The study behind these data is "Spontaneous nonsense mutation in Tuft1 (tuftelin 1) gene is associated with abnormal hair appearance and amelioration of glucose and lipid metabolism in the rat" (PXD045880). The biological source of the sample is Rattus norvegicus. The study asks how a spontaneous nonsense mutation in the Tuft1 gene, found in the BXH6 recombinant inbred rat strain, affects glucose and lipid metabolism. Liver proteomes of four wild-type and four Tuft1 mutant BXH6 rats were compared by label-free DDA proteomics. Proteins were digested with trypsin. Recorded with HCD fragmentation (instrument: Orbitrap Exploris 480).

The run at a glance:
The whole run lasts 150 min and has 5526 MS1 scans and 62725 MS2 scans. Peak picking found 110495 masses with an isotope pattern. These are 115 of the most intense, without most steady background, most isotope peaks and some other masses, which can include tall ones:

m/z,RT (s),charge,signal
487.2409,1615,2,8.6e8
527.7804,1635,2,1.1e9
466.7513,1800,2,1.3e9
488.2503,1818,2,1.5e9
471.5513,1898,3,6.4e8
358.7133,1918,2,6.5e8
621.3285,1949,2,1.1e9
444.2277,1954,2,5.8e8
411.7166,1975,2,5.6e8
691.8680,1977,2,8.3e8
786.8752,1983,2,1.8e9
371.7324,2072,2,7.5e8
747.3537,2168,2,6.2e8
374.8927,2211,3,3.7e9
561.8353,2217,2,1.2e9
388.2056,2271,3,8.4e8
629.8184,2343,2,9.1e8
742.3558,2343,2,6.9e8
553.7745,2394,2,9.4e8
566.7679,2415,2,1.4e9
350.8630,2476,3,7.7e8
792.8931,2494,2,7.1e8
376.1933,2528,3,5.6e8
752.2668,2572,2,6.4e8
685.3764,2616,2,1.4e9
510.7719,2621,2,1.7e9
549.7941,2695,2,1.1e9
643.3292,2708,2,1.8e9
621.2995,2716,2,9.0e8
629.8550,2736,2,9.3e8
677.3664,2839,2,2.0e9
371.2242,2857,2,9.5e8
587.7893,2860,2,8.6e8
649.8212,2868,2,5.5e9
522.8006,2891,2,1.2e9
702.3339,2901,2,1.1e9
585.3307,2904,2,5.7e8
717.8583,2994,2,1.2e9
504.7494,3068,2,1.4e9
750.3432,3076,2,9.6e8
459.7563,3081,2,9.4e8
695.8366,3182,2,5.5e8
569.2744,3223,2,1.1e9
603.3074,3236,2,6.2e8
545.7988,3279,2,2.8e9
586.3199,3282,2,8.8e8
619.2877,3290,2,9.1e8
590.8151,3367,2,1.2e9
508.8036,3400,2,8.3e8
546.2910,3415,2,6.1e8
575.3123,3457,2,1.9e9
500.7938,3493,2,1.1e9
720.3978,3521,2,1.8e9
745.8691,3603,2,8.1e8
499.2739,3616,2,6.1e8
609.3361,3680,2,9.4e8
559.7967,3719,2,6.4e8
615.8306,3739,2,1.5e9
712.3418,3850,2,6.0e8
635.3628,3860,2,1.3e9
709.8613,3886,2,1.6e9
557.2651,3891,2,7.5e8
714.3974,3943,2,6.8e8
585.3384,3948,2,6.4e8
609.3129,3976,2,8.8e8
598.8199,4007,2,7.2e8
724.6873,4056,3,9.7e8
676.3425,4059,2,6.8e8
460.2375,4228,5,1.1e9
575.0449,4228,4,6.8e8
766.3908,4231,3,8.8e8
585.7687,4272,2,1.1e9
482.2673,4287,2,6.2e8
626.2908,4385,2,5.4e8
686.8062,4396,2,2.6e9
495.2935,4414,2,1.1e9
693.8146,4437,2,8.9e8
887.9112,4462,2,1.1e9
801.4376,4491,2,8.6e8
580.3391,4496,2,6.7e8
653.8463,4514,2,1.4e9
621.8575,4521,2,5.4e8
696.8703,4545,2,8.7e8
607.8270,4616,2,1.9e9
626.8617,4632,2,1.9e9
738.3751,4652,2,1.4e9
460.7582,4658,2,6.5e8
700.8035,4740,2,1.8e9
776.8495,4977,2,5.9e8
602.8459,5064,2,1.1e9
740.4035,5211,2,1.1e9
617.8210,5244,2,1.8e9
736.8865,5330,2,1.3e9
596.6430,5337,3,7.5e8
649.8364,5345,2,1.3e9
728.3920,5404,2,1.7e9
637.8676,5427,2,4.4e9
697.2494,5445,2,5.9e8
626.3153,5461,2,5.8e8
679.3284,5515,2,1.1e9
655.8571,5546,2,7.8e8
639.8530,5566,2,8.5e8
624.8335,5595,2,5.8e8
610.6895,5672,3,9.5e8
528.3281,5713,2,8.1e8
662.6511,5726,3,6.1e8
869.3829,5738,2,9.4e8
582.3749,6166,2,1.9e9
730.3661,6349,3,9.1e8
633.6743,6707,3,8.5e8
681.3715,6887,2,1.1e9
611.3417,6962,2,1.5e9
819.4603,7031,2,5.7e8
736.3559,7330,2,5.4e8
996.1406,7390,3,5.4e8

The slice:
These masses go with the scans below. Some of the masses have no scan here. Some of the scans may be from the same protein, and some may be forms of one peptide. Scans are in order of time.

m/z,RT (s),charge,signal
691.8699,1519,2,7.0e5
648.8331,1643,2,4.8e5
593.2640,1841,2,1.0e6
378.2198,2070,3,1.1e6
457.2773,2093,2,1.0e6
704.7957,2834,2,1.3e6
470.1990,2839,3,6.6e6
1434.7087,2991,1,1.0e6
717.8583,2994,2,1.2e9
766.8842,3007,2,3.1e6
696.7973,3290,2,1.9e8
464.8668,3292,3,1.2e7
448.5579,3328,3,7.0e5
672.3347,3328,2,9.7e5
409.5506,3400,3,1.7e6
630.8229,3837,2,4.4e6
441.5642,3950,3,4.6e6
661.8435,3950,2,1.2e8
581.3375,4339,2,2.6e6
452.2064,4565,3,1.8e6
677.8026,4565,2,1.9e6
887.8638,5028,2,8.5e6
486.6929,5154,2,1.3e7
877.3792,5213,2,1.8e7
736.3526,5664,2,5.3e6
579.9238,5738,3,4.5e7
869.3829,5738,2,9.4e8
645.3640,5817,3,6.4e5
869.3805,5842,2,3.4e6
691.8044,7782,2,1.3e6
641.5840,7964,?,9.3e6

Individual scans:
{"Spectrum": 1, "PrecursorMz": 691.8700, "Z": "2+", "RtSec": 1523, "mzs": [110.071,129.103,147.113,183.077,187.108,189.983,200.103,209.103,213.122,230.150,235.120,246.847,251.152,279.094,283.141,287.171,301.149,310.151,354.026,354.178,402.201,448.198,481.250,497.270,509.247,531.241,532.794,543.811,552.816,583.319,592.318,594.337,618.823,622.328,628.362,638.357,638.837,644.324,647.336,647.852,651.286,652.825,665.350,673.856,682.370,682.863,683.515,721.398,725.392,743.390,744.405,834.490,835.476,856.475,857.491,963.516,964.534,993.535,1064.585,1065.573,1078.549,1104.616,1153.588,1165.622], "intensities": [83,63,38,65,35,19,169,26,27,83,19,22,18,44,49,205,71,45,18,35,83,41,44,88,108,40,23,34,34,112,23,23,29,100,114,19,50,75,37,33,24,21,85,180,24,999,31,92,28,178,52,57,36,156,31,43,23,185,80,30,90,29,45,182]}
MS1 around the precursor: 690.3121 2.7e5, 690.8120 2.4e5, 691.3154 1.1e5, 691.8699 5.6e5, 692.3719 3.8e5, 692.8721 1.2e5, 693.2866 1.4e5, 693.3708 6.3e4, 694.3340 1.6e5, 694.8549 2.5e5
Annotation: 147.113: y1, 592.318: y11++, 200.103: b2, 301.149: b3, 509.247: b5, 622.328: b6, 721.398: b7, 834.490: b8, 963.516: b9, 1078.549: b10, 618.823: b12++, 129.103: y1-H2O, 230.150: y2-H2O, 287.171: y3-H2O, 402.201: y4-H2O, 531.241: y5-H2O, 644.324: y6-H2O, 743.390: y7-H2O, 856.475: y8-H2O, 993.535: y9-H2O, 497.270: y9-H2O++, 1064.585: y10-H2O, 1065.573: y10-NH3, 532.794: y10-H2O++, 1165.622: y11-H2O, 583.319: y11-H2O++, 647.336: y12-H2O++, 183.077: b2-NH3, 283.141: b3-H2O, 354.178: b4-H2O, 481.250: a5, 594.337: a6, 682.863: precursor-H2O++, 209.103: int. AH, 251.152: int. HI, 310.151: int. TAH, 110.071: imm H
Hits: {"AQTAHIVLEDGTK": "99%"}

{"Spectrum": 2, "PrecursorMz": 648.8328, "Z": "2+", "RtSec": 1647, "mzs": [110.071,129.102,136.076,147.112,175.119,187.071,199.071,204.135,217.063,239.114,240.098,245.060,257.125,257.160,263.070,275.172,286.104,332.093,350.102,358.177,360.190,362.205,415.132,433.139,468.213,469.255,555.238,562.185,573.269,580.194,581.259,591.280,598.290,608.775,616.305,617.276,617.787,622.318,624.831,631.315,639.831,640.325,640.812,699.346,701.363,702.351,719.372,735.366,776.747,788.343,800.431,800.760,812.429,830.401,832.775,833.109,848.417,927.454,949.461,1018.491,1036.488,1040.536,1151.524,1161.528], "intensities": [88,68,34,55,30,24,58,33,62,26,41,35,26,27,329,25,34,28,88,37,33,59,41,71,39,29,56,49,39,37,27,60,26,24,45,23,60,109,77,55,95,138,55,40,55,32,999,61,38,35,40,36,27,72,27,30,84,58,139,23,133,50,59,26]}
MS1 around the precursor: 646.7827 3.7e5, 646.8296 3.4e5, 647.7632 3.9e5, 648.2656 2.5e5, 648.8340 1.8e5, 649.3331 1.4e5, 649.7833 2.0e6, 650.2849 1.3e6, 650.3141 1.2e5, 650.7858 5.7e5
Annotation: 147.112: y1, 204.135: y2, 469.255: y4, 598.290: y5, 699.346: y6, 812.429: y7, 927.454: y8, 1040.536: y9, 257.125: b2, 129.102: y1-H2O, 239.114: b2-H2O, 240.098: b2-NH3, 468.213: b4-NH3, 639.831: precursor-H2O++, 640.325: precursor-NH3++, 110.071: imm H
Hits: {"QQLDLTEHQGK": "99%"}
Probably mixed in: M[+15.9949]DSTEPPYSQK [z=2] - 263.070: b2, 275.172: y2, 350.102: b3, 362.205: y3, 580.194: b5, 622.318: y5, 719.372: y6, 848.417: y7, 949.461: y8, 1151.524: y10

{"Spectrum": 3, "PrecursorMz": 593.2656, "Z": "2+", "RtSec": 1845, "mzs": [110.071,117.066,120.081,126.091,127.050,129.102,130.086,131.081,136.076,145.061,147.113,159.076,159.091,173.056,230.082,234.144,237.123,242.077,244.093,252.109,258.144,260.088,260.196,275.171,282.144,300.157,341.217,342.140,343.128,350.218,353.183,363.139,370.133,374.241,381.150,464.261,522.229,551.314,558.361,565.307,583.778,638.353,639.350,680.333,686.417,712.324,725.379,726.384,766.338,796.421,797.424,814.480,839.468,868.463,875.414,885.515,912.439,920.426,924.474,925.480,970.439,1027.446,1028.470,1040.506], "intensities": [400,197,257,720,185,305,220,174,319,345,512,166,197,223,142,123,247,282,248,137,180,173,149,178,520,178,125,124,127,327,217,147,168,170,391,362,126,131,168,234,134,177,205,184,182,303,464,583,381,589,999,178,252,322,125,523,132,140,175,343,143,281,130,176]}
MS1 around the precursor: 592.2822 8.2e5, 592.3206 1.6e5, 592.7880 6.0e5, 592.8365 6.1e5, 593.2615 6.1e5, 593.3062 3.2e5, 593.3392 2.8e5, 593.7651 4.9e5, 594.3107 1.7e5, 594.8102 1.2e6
Annotation: 147.113: y1, 234.144: y2, 766.338: y7, 1027.446: y10, 159.076: b2, 129.102: y1-H2O, 130.086: y1-NH3, 131.081: a2, 120.081: imm F
Hits: {"ASGGFDNTAMSK": "90%"}
Probably mixed in: GSDGAASSYQLK [z=2] - 145.061: b2, 260.088: b3, 260.196: y2, 551.314: y4, 638.353: y5, 725.379: y6, 796.421: y7, 924.474: y9

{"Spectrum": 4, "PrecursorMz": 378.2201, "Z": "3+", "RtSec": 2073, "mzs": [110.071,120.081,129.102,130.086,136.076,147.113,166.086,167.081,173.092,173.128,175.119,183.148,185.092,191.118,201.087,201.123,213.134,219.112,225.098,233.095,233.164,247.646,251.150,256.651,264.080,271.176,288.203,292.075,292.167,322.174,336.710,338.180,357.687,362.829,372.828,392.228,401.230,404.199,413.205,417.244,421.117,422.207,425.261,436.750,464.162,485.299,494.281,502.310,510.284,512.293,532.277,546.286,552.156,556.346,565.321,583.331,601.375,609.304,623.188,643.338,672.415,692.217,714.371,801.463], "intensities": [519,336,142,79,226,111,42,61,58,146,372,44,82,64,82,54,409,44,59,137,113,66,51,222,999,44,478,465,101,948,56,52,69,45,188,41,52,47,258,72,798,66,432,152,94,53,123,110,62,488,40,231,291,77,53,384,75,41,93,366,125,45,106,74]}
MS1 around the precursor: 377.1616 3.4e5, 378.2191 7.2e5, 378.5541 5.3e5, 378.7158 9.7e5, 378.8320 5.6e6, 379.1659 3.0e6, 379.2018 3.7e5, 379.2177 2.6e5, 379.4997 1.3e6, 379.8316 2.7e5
Annotation: 175.119: y1, 502.310: y4, 601.375: y5, 672.415: y6, 336.710: y6++, 801.463: y7, 401.230: y7++, 436.750: y8++, 510.284: y9++, 532.277: b5, 392.228: y7-H2O++, 233.164: a2, 120.081: imm F
Hits: {"LFAEAVQKAR": "90%"}

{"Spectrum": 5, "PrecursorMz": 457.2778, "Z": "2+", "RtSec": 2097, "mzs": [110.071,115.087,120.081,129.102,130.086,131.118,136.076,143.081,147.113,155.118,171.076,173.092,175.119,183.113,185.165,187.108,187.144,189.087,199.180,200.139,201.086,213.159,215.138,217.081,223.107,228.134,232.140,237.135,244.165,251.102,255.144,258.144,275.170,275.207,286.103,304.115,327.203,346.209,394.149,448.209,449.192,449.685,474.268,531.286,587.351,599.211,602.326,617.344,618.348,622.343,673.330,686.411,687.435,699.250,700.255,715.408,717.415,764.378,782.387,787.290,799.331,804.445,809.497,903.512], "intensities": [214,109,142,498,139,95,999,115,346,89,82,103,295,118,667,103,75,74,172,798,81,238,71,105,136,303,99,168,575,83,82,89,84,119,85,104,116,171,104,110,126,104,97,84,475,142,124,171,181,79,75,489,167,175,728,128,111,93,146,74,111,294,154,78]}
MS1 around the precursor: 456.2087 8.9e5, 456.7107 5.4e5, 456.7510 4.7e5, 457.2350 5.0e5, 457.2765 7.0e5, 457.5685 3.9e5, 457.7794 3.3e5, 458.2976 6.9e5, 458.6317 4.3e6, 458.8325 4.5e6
Annotation: 147.113: y1, 275.170: y2, 346.209: y3, 474.268: y4, 587.351: y5, 686.411: y6, 228.134: b2, 327.203: b3, 129.102: y1-H2O, 130.086: y1-NH3, 258.144: y2-NH3, 200.139: a2
Hits: {"NLVLQAQK": "99%"}

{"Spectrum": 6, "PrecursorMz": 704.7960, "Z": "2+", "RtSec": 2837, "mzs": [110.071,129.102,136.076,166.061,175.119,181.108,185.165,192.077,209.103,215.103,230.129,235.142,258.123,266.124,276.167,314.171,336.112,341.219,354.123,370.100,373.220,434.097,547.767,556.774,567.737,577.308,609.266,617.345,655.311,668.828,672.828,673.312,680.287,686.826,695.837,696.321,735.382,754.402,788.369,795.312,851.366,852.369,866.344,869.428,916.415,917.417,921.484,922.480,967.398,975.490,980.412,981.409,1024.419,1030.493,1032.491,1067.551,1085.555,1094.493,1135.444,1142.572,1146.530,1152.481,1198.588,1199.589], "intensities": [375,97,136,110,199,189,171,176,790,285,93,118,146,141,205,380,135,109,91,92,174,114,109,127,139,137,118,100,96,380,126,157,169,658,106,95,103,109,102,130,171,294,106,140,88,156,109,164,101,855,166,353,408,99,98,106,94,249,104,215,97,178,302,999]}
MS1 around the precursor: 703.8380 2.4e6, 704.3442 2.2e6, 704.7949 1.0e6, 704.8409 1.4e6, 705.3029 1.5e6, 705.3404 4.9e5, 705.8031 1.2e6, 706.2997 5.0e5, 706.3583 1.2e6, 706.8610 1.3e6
Annotation: 175.119: y1, 373.220: y3, 577.308: y5, 975.490: y9, 556.774: y10++, 434.097: b3, 547.767: y10-H2O++, 370.100: b3-CH4SO, 110.071: imm H
Hits: {"M[+15.9949]C[+45.9877]HPSVDGFTPR": "90%"}
Probably mixed in: AWQGTADGGMMER [z=2] - 258.123: b2, 680.287: y6, 795.312: y7, 866.344: y8, 967.398: y9, 1024.419: y10, 1152.481: y11

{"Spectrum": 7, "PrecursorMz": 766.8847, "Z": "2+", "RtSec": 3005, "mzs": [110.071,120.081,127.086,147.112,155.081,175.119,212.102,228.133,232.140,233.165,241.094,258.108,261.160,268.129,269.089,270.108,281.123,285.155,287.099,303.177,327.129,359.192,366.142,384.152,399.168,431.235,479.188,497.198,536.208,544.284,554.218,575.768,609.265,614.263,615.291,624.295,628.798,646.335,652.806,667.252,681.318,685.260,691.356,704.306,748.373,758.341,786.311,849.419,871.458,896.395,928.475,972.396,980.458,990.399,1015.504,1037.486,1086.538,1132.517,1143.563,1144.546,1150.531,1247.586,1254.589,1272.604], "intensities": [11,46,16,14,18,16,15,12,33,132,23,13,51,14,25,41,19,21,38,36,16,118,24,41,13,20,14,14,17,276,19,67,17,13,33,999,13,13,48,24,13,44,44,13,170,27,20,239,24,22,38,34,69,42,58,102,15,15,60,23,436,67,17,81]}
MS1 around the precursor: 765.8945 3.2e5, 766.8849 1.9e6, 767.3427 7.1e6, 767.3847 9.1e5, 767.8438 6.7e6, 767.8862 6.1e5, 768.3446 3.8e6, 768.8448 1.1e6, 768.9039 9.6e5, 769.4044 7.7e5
Annotation: 147.112: y1, 359.192: y3, 646.335: y6, 871.458: y8, 928.475: y9, 1015.504: y10, 1086.538: y11, 1143.563: y12, 1272.604: y13, 261.160: b2, 1254.589: b13-NH3, 233.165: a2, 120.081: imm F
Hits: {"FIEGASGPQSSIPDK": "99%"}

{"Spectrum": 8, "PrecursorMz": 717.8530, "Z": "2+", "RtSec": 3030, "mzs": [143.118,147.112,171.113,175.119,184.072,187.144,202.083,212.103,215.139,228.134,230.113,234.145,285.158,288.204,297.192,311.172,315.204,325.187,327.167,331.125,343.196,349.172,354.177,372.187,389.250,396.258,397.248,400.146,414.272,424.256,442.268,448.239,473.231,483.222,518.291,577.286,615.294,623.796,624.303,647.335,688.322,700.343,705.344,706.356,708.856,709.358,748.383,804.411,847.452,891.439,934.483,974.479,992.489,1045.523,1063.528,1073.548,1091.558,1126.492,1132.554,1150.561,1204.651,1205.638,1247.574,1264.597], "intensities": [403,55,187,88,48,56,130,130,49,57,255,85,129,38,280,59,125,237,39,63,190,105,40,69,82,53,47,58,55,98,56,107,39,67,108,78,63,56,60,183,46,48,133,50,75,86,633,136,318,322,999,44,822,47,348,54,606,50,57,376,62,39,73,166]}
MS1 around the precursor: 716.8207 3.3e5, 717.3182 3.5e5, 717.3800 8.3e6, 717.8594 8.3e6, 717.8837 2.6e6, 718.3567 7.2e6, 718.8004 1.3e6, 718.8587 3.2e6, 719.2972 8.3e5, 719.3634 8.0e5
Annotation: 175.119: y1, 288.204: y2, 389.250: y3, 518.291: y4, 647.335: y5, 748.383: y6, 847.452: y7, 934.483: y8, 1063.528: y9, 1150.561: y10, 1264.597: y11, 171.113: b2, 285.158: b3, 372.187: b4, 1045.523: y9-H2O, 1132.554: y10-H2O, 1247.574: y11-NH3, 623.796: y11-H2O++, 354.177: b4-H2O, 483.222: b5-H2O, 143.118: a2, 708.856: precursor-H2O++, 184.072: int. NS-H2O, 187.144: int. TL-CO, 202.083: int. NS, 215.139: int. TL, 228.134: int. LN, 331.125: int. NSE, 624.303: y11-H2O++ M+1, 709.358: precursor-H2O++ M+1
Hits: {"GLNSESVTEETLR": "90%"}

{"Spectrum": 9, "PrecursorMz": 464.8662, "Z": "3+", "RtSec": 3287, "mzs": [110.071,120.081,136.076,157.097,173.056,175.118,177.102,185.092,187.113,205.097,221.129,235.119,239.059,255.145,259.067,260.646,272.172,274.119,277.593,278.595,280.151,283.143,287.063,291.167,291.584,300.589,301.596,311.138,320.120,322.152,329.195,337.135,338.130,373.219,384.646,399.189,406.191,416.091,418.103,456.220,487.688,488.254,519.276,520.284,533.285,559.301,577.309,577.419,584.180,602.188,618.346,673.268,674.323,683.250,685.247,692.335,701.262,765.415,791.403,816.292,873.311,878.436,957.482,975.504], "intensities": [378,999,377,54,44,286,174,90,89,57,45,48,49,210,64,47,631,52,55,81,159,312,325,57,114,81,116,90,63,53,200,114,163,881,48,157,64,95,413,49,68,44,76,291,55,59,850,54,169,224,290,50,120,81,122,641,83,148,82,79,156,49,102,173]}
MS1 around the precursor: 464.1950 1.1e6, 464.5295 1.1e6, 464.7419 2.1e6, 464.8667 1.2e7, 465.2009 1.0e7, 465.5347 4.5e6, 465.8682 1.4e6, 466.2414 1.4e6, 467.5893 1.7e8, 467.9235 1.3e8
Relative to scan 6, the neutral mass is about 16.00 Da lighter. Shared peaks include scan 6's y1, y3 and y5. Shifted by that mass: scan 6's b3 to 418.103.
Annotation: 175.118: y1, 272.172: y2, 373.219: y3, 187.113: y3++, 520.284: y4, 260.646: y4++, 577.309: y5, 692.335: y6, 791.403: y7, 878.436: y8, 488.254: y9++, 418.103: b3, 602.188: b5, 301.596: b5++, 701.262: b6, 816.292: b7, 873.311: b8, 255.145: y2-NH3, 559.301: y5-H2O, 280.151: y5-H2O++, 674.323: y6-H2O, 957.482: y9-H2O, 584.180: b5-H2O, 683.250: b6-H2O, 157.097: int. PS-CO, 173.056: int. DG, 177.102: int. GF-CO, 185.092: int. PS, 205.097: int. GF, 235.119: int. HP, 259.067: int. C[+45.9877]H-CO, 287.063: int. C[+45.9877]H, 322.152: int. HPS, 399.189: int. PSVD, 110.071: imm H, 120.081: imm F
Hits: {"MC[+45.9877]HPSVDGFTPR": "99%"}

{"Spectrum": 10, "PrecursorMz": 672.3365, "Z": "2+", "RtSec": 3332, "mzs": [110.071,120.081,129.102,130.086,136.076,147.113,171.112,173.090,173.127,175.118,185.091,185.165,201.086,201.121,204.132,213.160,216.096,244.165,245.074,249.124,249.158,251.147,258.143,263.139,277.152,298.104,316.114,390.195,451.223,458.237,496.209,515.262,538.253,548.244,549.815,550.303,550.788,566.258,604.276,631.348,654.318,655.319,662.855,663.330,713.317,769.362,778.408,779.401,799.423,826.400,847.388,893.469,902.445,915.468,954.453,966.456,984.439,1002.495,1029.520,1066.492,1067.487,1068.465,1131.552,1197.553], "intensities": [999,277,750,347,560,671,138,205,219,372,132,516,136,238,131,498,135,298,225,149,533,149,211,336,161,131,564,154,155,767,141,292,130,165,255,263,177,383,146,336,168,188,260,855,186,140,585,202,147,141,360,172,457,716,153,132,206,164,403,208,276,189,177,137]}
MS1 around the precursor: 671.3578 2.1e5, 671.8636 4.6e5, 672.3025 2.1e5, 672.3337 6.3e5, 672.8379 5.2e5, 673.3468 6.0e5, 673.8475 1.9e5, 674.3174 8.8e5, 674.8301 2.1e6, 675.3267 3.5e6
Annotation: 147.113: y1, 390.195: y3, 631.348: y5, 778.408: y6, 915.468: y7, 458.237: y7++, 550.303: y9++, 245.074: b2, 316.114: b3, 566.258: b5, 713.317: b6, 826.400: b7, 954.453: b8, 1197.553: b10, 129.102: y1-H2O, 130.086: y1-NH3, 258.143: y2-H2O, 298.104: b3-H2O, 548.244: b5-H2O, 663.330: precursor-H2O++, 251.147: int. IH, 110.071: imm H, 120.081: imm F
Hits: {"EDAIHFLQNEK": "99%"}

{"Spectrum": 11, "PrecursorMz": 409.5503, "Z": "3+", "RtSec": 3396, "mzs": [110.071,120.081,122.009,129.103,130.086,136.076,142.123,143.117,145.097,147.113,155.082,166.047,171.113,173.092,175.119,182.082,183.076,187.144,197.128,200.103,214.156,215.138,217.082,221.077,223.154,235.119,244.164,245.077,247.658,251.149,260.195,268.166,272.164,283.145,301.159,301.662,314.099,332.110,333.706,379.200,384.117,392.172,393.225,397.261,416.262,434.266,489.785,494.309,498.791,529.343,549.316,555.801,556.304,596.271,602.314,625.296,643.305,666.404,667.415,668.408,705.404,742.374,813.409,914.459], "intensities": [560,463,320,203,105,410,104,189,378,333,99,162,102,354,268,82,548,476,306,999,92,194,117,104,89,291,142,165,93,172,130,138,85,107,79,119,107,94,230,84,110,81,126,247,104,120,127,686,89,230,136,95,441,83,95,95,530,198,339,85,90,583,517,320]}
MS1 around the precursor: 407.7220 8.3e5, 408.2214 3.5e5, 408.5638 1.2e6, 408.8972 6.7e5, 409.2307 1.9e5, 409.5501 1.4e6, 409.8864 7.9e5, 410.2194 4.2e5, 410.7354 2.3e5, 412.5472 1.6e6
Annotation: 147.113: y1, 260.195: y2, 494.309: y4, 247.658: y4++, 643.305: y5, 742.374: y6, 813.409: y7, 914.459: y8, 200.103: b2, 129.103: y1-H2O, 130.086: y1-NH3, 183.076: b2-NH3, 384.117: int. C[+45.9877]PH, 110.071: imm H
Hits: {"AQITAVC[+45.9877]PHIK": "99%"}

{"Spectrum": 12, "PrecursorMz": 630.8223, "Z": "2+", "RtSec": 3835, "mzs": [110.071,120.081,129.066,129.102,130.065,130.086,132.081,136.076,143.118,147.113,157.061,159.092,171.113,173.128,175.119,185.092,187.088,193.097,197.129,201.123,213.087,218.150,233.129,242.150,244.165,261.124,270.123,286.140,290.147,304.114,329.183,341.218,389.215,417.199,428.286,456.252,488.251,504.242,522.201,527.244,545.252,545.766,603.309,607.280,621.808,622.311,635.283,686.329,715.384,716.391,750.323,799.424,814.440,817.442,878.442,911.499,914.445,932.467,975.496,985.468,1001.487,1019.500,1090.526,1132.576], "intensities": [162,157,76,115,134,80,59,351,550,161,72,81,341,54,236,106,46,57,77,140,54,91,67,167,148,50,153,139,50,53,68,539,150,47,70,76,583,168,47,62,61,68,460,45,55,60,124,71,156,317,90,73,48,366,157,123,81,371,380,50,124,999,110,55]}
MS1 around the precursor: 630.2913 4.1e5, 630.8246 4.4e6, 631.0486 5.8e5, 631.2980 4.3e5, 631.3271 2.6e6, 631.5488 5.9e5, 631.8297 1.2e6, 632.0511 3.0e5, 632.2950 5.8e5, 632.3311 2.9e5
Annotation: 175.119: y1, 290.147: y2, 389.215: y3, 504.242: y4, 603.309: y5, 716.391: y6, 817.442: y7, 932.467: y8, 1019.500: y9, 1132.576: y10, 129.066: b2, 242.150: b3, 329.183: b4, 545.252: b6, 799.424: y7-H2O, 1001.487: y9-H2O, 527.244: b6-H2O, 622.311: precursor-NH3++, 304.114: int. SDT, 417.199: int. ISDT
Hits: {"GAISDTIVDVDR": "90%"}

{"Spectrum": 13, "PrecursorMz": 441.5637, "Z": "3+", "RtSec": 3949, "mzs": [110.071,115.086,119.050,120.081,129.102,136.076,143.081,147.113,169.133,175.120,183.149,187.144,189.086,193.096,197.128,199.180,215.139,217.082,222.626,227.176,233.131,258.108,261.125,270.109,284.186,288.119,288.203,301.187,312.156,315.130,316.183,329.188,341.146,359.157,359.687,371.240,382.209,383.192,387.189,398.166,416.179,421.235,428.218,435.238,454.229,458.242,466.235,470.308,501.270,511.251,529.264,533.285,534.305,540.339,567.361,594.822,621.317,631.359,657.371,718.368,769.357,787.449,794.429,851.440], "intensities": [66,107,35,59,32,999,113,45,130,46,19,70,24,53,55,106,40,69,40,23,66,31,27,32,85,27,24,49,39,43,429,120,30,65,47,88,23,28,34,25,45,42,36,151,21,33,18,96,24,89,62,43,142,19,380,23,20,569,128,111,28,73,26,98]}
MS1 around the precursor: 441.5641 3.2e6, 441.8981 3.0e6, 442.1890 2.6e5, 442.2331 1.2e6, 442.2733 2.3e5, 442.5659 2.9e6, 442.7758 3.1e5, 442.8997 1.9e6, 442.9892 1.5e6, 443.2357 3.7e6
Annotation: 175.120: y1, 288.203: y2, 435.238: y3, 534.305: y4, 631.359: y5, 316.183: y5++, 794.429: y6, 851.440: y7, 533.285: y9++, 143.081: b2, 258.108: b3, 359.157: b4, 529.264: b6, 371.240: y3-CH4SO, 470.308: y4-CH4SO, 567.361: y5-CH4SO, 284.186: y5-CH4SO++, 787.449: y7-CH4SO, 341.146: b4-H2O, 454.229: b5-H2O, 511.251: b6-H2O, 115.086: a2, 501.270: a6, 169.133: int. PV-CO, 187.144: int. TI-CO, 189.086: int. DT-CO, 197.128: int. PV, 215.139: int. TI, 217.082: int. DT, 261.125: int. YP, 270.109: int. ADT-H2O, 288.119: int. ADT, 387.189: int. DTIG, 136.076: imm Y
Hits: {"AADTIGYPVM[+15.9949]IR": "99%"}

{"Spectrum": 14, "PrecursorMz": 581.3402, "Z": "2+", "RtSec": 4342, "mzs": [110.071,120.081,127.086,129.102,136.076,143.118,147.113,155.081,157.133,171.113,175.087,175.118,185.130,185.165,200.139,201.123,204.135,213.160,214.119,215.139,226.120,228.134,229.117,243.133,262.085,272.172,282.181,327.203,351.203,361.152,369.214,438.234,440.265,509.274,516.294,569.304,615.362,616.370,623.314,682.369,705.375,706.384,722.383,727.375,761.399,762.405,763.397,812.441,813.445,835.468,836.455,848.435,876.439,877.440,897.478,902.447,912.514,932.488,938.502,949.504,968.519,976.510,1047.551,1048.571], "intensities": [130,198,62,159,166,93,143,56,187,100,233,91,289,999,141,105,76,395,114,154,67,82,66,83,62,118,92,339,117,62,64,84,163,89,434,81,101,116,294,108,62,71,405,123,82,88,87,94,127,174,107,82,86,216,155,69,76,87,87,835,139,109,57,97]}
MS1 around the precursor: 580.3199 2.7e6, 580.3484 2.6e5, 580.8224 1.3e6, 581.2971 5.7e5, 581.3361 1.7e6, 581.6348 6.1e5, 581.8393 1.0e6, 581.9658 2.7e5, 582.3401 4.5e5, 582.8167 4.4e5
Annotation: 147.113: y1, 204.135: y2, 351.203: y3, 438.234: y4, 509.274: y5, 623.314: y6, 722.383: y7, 835.468: y8, 949.504: y9, 1048.571: y10, 213.160: b2, 327.203: b3, 129.102: y1-H2O, 932.488: y9-NH3, 185.165: a2, 200.139: int. NL-CO, 214.119: int. VN, 228.134: int. NL, 120.081: imm F
Hits: {"LVNLVNASFGK": "99%"}

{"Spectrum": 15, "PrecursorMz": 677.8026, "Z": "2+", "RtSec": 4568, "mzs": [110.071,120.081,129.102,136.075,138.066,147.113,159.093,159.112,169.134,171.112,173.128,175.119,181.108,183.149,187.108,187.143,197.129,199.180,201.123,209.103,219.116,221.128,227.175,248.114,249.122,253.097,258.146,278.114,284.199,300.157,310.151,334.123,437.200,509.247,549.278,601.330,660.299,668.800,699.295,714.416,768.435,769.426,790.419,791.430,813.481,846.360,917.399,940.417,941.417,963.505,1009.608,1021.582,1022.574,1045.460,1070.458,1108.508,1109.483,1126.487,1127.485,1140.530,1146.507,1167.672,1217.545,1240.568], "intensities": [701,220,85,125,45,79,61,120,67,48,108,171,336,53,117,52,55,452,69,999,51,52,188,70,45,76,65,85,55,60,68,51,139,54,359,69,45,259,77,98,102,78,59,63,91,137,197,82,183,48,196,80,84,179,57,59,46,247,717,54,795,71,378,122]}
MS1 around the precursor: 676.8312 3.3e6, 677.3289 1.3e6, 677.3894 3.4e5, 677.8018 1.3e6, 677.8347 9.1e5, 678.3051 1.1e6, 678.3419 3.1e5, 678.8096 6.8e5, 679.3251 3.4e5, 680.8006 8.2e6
Annotation: 175.119: y1, 437.200: y3, 699.295: y5, 846.360: y6, 917.399: y7, 1045.460: y8, 1146.507: y9, 1217.545: y10, 209.103: b2, 310.151: b3, 509.247: b5, 181.108: a2, 668.800: precursor-H2O++, 110.071: imm H, 120.081: imm F
Hits: {"HATQAFFDC[+45.9877]LR": "99%"}

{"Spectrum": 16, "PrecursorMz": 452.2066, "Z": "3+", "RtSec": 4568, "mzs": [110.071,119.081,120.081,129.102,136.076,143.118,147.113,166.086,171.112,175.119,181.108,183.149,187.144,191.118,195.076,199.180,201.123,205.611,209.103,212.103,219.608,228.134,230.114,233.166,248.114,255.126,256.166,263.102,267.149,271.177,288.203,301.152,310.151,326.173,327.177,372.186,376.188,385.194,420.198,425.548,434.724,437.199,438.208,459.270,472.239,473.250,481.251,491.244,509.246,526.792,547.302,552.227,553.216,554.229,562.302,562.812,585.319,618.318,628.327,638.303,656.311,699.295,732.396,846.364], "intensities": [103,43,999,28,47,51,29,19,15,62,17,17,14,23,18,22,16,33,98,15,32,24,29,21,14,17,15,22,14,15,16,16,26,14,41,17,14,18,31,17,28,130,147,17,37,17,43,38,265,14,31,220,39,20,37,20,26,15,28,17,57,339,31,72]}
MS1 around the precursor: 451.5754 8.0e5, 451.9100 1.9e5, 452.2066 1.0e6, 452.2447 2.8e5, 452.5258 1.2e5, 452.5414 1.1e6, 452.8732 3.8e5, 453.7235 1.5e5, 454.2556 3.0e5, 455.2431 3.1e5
Same neutral mass as scan 15, at another charge and at about the same time. Shared peaks include scan 15's b2, b3, b5, y1, y3, y5 and y6.
Annotation: 175.119: y1, 288.203: y2, 437.199: y3, 552.227: y4, 699.295: y5, 846.364: y6, 209.103: b2, 310.151: b3, 438.208: b4, 219.608: b4++, 509.246: b5, 255.126: b5++, 656.311: b6, 271.177: y2-NH3, 420.198: b4-H2O, 638.303: b6-H2O, 181.108: a2, 481.251: a5, 212.103: int. TQ-H2O, 230.114: int. TQ, 263.102: int. FD, 301.152: int. ATQ, 372.186: int. ATQA, 110.071: imm H, 120.081: imm F
Hits: {"HATQAFFDC[+45.9877]LR": "99%"}

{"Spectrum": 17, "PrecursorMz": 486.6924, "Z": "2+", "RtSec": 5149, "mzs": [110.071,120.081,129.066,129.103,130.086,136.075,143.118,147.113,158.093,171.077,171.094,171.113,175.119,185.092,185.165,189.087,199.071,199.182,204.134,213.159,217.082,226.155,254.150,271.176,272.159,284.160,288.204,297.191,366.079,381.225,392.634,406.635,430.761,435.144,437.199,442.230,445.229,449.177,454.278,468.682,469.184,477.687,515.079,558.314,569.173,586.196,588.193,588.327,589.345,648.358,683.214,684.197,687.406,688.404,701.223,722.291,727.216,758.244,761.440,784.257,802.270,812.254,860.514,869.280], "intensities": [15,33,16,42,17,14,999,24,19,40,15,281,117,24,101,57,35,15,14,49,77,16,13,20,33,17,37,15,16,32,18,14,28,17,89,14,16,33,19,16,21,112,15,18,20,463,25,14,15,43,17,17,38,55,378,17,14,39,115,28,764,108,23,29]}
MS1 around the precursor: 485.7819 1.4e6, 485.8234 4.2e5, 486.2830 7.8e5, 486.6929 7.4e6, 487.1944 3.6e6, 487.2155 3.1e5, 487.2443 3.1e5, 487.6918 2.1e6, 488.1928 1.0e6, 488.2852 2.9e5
Annotation: 175.119: y1, 288.204: y2, 437.199: y3, 586.196: y4, 701.223: y5, 802.270: y6, 171.113: b2, 272.159: b3, 158.093: y1-NH3, 271.176: y2-NH3, 569.173: y4-NH3, 683.214: y5-H2O, 684.197: y5-NH3, 784.257: y6-H2O, 392.634: y6-H2O++, 449.177: y7-H2O++, 254.150: b3-H2O, 143.118: a2, 477.687: precursor-H2O++, 189.087: int. TD-CO, 199.071: int. TD-H2O, 217.082: int. TD, 366.079: int. TDC[+45.9877], 515.079: int. TDC[+45.9877]C[+45.9877]
Hits: {"GLTDC[+45.9877]C[+45.9877]LR": "99%"}

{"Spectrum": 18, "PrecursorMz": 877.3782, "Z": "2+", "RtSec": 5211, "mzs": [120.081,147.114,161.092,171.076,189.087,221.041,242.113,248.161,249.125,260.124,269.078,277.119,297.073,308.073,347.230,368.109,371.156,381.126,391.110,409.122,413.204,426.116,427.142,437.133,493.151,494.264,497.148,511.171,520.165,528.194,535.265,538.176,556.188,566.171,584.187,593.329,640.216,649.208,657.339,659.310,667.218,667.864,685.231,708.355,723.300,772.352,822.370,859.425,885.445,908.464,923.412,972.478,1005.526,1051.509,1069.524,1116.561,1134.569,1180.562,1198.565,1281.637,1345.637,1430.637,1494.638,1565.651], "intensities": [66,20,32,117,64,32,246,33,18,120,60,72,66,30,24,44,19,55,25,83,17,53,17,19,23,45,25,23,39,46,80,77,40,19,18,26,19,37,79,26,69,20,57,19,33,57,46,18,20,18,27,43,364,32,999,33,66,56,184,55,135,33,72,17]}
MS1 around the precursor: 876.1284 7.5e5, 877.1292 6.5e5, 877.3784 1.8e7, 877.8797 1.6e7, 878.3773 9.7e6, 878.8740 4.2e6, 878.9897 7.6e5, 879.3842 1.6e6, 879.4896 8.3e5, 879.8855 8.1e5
Annotation: 147.114: y1, 248.161: y2, 347.230: y3, 494.264: y4, 657.339: y5, 772.352: y6, 885.445: y7, 972.478: y8, 1069.524: y9, 535.265: y9++, 1198.565: y10, 1345.637: y11, 1494.638: y12, 1565.651: y13, 189.087: b2, 260.124: b3, 409.122: b4, 556.188: b5, 685.231: b6, 593.329: y5-CH4SO, 708.355: y6-CH4SO, 1005.526: y9-CH4SO, 1051.509: y9-H2O, 1134.569: y10-CH4SO, 1180.562: y10-H2O, 1281.637: y11-CH4SO, 1430.637: y12-CH4SO, 171.076: b2-H2O, 242.113: b3-H2O, 391.110: b4-H2O, 538.176: b5-H2O, 667.218: b6-H2O, 161.092: a2, 381.126: a4, 528.194: a5, 221.041: int. AC[+45.9877], 249.125: int. FE-CO, 269.078: int. C[+45.9877]F-CO, 277.119: int. FE, 297.073: int. C[+45.9877]F, 308.073: int. SAC[+45.9877], 368.109: int. AC[+45.9877]F, 413.204: int. PSLD, 426.116: int. C[+45.9877]FE, 723.300: int. PSLDYM[+15.9949], 120.081: imm F
Hits: {"TSAC[+45.9877]FEPSLDYM[+15.9949]VTK": "99%"}

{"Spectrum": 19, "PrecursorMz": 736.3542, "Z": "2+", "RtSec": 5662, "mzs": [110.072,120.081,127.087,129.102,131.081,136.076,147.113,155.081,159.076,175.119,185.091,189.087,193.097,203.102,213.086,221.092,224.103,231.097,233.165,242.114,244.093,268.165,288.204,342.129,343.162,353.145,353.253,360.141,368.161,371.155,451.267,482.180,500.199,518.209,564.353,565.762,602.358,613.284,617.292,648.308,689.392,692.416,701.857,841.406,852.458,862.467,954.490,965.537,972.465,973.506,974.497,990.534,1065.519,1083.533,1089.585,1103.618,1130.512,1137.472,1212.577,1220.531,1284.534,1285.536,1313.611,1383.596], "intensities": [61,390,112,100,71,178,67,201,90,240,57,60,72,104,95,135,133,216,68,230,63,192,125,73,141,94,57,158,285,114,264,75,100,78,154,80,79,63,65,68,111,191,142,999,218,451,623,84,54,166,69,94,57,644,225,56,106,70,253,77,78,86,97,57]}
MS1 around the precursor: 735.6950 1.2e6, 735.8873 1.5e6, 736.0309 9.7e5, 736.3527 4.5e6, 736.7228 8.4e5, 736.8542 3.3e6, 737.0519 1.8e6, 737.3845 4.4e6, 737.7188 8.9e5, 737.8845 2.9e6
Annotation: 175.119: y1, 288.204: y2, 451.267: y3, 564.353: y4, 692.416: y5, 841.406: y6, 954.490: y7, 1083.533: y8, 1212.577: y9, 159.076: b2, 518.209: b5, 1065.519: y8-H2O, 648.308: y10-H2O++, 242.114: b3-H2O, 371.155: b4-H2O, 500.199: b5-H2O, 613.284: b6-H2O, 131.081: a2, 185.091: int. TT-H2O, 203.102: int. TT, 213.086: int. TE-H2O, 231.097: int. TE, 342.129: int. TEE-H2O, 360.141: int. TEE, 136.076: imm Y
Hits: {"GTTEEIC[+45.9877]QIYLR": "99%"}

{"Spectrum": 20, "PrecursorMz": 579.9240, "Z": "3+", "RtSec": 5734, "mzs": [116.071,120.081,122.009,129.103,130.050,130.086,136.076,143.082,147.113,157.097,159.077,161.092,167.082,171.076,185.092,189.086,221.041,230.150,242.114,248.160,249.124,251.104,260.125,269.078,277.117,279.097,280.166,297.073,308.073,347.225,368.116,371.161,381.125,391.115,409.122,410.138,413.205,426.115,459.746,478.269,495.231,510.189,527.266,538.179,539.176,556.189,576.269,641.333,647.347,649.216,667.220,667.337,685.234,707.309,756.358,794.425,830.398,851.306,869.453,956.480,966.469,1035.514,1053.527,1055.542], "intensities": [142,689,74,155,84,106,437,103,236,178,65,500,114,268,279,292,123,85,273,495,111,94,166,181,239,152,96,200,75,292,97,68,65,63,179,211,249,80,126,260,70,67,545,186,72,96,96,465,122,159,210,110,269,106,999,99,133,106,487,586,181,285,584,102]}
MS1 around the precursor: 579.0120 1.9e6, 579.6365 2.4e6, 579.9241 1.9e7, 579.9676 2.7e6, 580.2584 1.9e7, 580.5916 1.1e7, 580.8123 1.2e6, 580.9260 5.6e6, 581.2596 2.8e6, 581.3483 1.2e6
Compared with scan 18, this peptide measures about 15.99 Da lighter. Shared peaks include scan 18's b2, b3, b4, b5, b6, y1, y2 and y3. Shifted by that mass: scan 18's y4 to 478.269, y5 to 641.333, y6 to 756.358, y7 to 869.453, y8 to 956.480.
Annotation: 147.113: y1, 248.160: y2, 347.225: y3, 478.269: y4, 641.333: y5, 756.358: y6, 869.453: y7, 956.480: y8, 1053.527: y9, 527.266: y9++, 189.086: b2, 260.125: b3, 409.122: b4, 556.189: b5, 685.234: b6, 129.103: y1-H2O, 130.086: y1-NH3, 230.150: y2-H2O, 116.071: y2-NH3++, 1035.514: y9-H2O, 171.076: b2-H2O, 242.114: b3-H2O, 391.115: b4-H2O, 538.179: b5-H2O, 667.220: b6-H2O, 851.306: b8-H2O, 161.092: a2, 381.125: a4, 157.097: int. PS-CO, 159.077: int. SA, 167.082: int. PS-H2O, 185.092: int. PS, 221.041: int. AC[+45.9877], 249.124: int. FE-CO, 251.104: int. DY-CO, 269.078: int. C[+45.9877]F-CO, 277.117: int. FE, 279.097: int. DY, 297.073: int. C[+45.9877]F, 308.073: int. SAC[+45.9877], 410.138: int. DYM, 413.205: int. PSLD, 426.115: int. C[+45.9877]FE, 576.269: int. PSLDY, 707.309: int. PSLDYM, 120.081: imm F, 136.076: imm Y
Hits: {"TSAC[+45.9877]FEPSLDYMVTK": "99%"}

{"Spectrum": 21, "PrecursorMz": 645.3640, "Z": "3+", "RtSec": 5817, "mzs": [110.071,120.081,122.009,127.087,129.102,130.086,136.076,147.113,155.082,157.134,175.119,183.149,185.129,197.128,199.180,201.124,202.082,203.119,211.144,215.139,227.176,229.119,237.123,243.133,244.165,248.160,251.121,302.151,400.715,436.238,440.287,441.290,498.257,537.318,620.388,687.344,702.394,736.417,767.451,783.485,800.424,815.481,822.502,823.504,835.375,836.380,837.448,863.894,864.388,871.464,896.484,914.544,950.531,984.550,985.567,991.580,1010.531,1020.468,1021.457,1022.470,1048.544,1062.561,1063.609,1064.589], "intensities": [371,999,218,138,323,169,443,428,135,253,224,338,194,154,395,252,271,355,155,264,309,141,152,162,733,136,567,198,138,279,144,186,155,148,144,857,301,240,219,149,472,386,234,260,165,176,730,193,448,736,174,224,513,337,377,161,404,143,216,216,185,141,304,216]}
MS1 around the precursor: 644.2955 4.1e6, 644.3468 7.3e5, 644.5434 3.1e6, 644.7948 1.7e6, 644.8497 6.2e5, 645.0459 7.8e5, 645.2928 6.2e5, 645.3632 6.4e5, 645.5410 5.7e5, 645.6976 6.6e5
Annotation: 147.113: y1, 248.160: y2, 837.448: y7, 950.531: y8, 1063.609: y9, 687.344: b7, 800.424: b8, 400.715: b8++, 871.464: b9, 436.238: b9++, 984.550: b10, 129.102: y1-H2O, 130.086: y1-NH3, 120.081: imm F
Hits: {"RTAVDSGIALLTNFQVTK": "90%"}

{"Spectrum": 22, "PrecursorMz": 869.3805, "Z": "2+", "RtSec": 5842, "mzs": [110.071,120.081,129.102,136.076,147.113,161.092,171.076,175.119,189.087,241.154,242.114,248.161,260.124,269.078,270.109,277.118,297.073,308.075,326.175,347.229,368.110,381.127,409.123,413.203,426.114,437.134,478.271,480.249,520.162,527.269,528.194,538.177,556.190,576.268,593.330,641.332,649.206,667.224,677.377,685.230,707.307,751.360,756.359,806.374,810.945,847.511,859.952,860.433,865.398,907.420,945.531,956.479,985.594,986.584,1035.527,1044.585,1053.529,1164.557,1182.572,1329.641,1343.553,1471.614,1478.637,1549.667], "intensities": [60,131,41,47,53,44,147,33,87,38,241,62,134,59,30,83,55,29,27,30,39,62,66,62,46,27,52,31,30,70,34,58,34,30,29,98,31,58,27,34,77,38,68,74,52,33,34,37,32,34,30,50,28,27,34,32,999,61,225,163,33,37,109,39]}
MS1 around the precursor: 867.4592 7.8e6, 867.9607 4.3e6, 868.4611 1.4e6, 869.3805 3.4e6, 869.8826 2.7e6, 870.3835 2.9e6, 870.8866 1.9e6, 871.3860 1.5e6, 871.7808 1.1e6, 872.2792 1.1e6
The same neutral mass as scan 20, in a different charge state, but 2 min later. The peaks in common include scan 20's y2, y3, y4, y5, y6, y8, y9 and y9++.
Annotation: 147.113: y1, 248.161: y2, 347.229: y3, 478.271: y4, 641.332: y5, 756.359: y6, 956.479: y8, 1053.529: y9, 527.269: y9++, 1182.572: y10, 1329.641: y11, 1478.637: y12, 1549.667: y13, 189.087: b2, 260.124: b3, 409.123: b4, 556.190: b5, 685.230: b6, 129.102: y1-H2O, 1035.527: y9-H2O, 1164.557: y10-H2O, 171.076: b2-H2O, 242.114: b3-H2O, 538.177: b5-H2O, 667.224: b6-H2O, 161.092: a2, 381.127: a4, 528.194: a5, 269.078: int. C[+45.9877]F-CO, 277.118: int. FE, 297.073: int. C[+45.9877]F, 308.075: int. SAC[+45.9877], 368.110: int. AC[+45.9877]F, 413.203: int. PSLD, 426.114: int. C[+45.9877]FE, 576.268: int. PSLDY, 707.307: int. PSLDYM, 120.081: imm F, 136.076: imm Y
Hits: {"TSAC[+45.9877]FEPSLDYMVTK": "99%"}

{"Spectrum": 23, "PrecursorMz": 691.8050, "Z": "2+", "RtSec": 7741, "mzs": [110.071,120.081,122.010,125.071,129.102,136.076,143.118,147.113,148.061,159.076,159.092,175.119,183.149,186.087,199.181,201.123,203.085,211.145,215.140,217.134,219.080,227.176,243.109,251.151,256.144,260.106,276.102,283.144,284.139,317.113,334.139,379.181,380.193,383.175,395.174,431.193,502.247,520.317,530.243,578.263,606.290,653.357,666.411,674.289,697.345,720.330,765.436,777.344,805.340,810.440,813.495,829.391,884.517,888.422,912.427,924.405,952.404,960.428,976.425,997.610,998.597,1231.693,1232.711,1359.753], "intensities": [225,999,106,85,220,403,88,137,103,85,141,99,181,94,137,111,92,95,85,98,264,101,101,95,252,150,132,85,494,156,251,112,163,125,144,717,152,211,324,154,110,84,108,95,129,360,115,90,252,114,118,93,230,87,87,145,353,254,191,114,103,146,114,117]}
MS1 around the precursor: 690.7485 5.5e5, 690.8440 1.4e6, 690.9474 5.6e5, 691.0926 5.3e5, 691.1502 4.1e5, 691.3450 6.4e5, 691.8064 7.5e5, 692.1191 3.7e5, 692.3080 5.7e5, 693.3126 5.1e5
Annotation: 148.061: y1, 334.139: y2, 431.193: y3, 578.263: y4, 960.428: y8, 219.080: b2, 276.102: b3, 674.289: b7, 805.340: b8, 952.404: b9, 777.344: a8, 924.405: a9, 383.175: int. PPGM, 530.243: int. PPGMF, 120.081: imm F, 159.092: imm W
Hits: {"M[+15.9949]AGFPPGMFPWE": "75%", "MAGFPPGM[+15.9949]FPWE": "20%"}

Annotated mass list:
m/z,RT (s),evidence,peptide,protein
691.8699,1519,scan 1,AQTAHIVLEDGTK,Cps1
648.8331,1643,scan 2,QQLDLTEHQGK,Golga3
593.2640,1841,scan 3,ASGGFDNTAMSK,Slc34a2
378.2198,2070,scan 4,LFAEAVQKAR,Cps1
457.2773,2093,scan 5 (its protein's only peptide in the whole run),NLVLQAQK,Tnfaip8l1 (rests on one peptide)
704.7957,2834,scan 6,M[+15.9949]C[+45.9877]HPSVDGFTPR,Cps1
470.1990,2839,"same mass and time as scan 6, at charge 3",M[+15.9949]C[+45.9877]HPSVDGFTPR,Cps1
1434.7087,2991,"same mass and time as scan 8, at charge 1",GLNSESVTEETLR,Cps1
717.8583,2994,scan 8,GLNSESVTEETLR,Cps1
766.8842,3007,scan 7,FIEGASGPQSSIPDK,Slc34a2
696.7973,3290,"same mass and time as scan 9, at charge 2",MC[+45.9877]HPSVDGFTPR,Cps1
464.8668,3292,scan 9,MC[+45.9877]HPSVDGFTPR,Cps1
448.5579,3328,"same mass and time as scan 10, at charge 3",EDAIHFLQNEK,Golga3
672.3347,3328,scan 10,EDAIHFLQNEK,Golga3
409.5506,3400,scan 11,AQITAVC[+45.9877]PHIK,Dtx3l
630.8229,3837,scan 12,GAISDTIVDVDR,Dhrs7b
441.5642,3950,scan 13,AADTIGYPVM[+15.9949]IR,Cps1
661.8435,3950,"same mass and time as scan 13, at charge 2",AADTIGYPVM[+15.9949]IR,Cps1
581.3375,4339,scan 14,LVNLVNASFGK,Nags
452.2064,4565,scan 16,HATQAFFDC[+45.9877]LR,Dhrs7b
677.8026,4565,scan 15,HATQAFFDC[+45.9877]LR,Dhrs7b
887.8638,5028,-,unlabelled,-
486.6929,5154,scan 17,GLTDC[+45.9877]C[+45.9877]LR,Slc25a15
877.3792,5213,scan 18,TSAC[+45.9877]FEPSLDYM[+15.9949]VTK,Cps1
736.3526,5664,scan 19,GTTEEIC[+45.9877]QIYLR,Eif3c
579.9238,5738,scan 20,TSAC[+45.9877]FEPSLDYMVTK,Cps1
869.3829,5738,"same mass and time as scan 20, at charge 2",TSAC[+45.9877]FEPSLDYMVTK,Cps1
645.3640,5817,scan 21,RTAVDSGIALLTNFQVTK,Cps1
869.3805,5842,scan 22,TSAC[+45.9877]FEPSLDYMVTK,Cps1
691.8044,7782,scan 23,M[+15.9949]AGFPPGMFPWE (site uncertain),Sult2a1 (or a close relative)
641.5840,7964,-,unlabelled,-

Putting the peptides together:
- Scans 1, 4, 6, 8, 9, 13, 18, 20, 21 and 22: 7 peptides of Carbamoyl-phosphate synthase [ammonia], mitochondrial (Cps1, P07756). These scans cover residues 43-55, 576-587, 758-772, 815-826, 893-905 and 1454-1481 of its 1500 residues.
- Scans 2 and 10: 2 peptides of Golgin A3 (Golga3, D3ZLD5). These scans cover residues 761-771 and 1301-1311 of its 1487 residues.
- Scans 3 and 7: 2 peptides of Sodium-dependent phosphate transport protein 2B (Slc34a2, Q9JJ09). These scans cover residues 17-31 and 660-671 of its 695 residues.
- Scans 12, 15 and 16: 2 peptides of Dehydrogenase/reductase SDR family member 7B (Dhrs7b, Q5RJY4). These scans cover residues 149-160 and 212-222 of its 325 residues.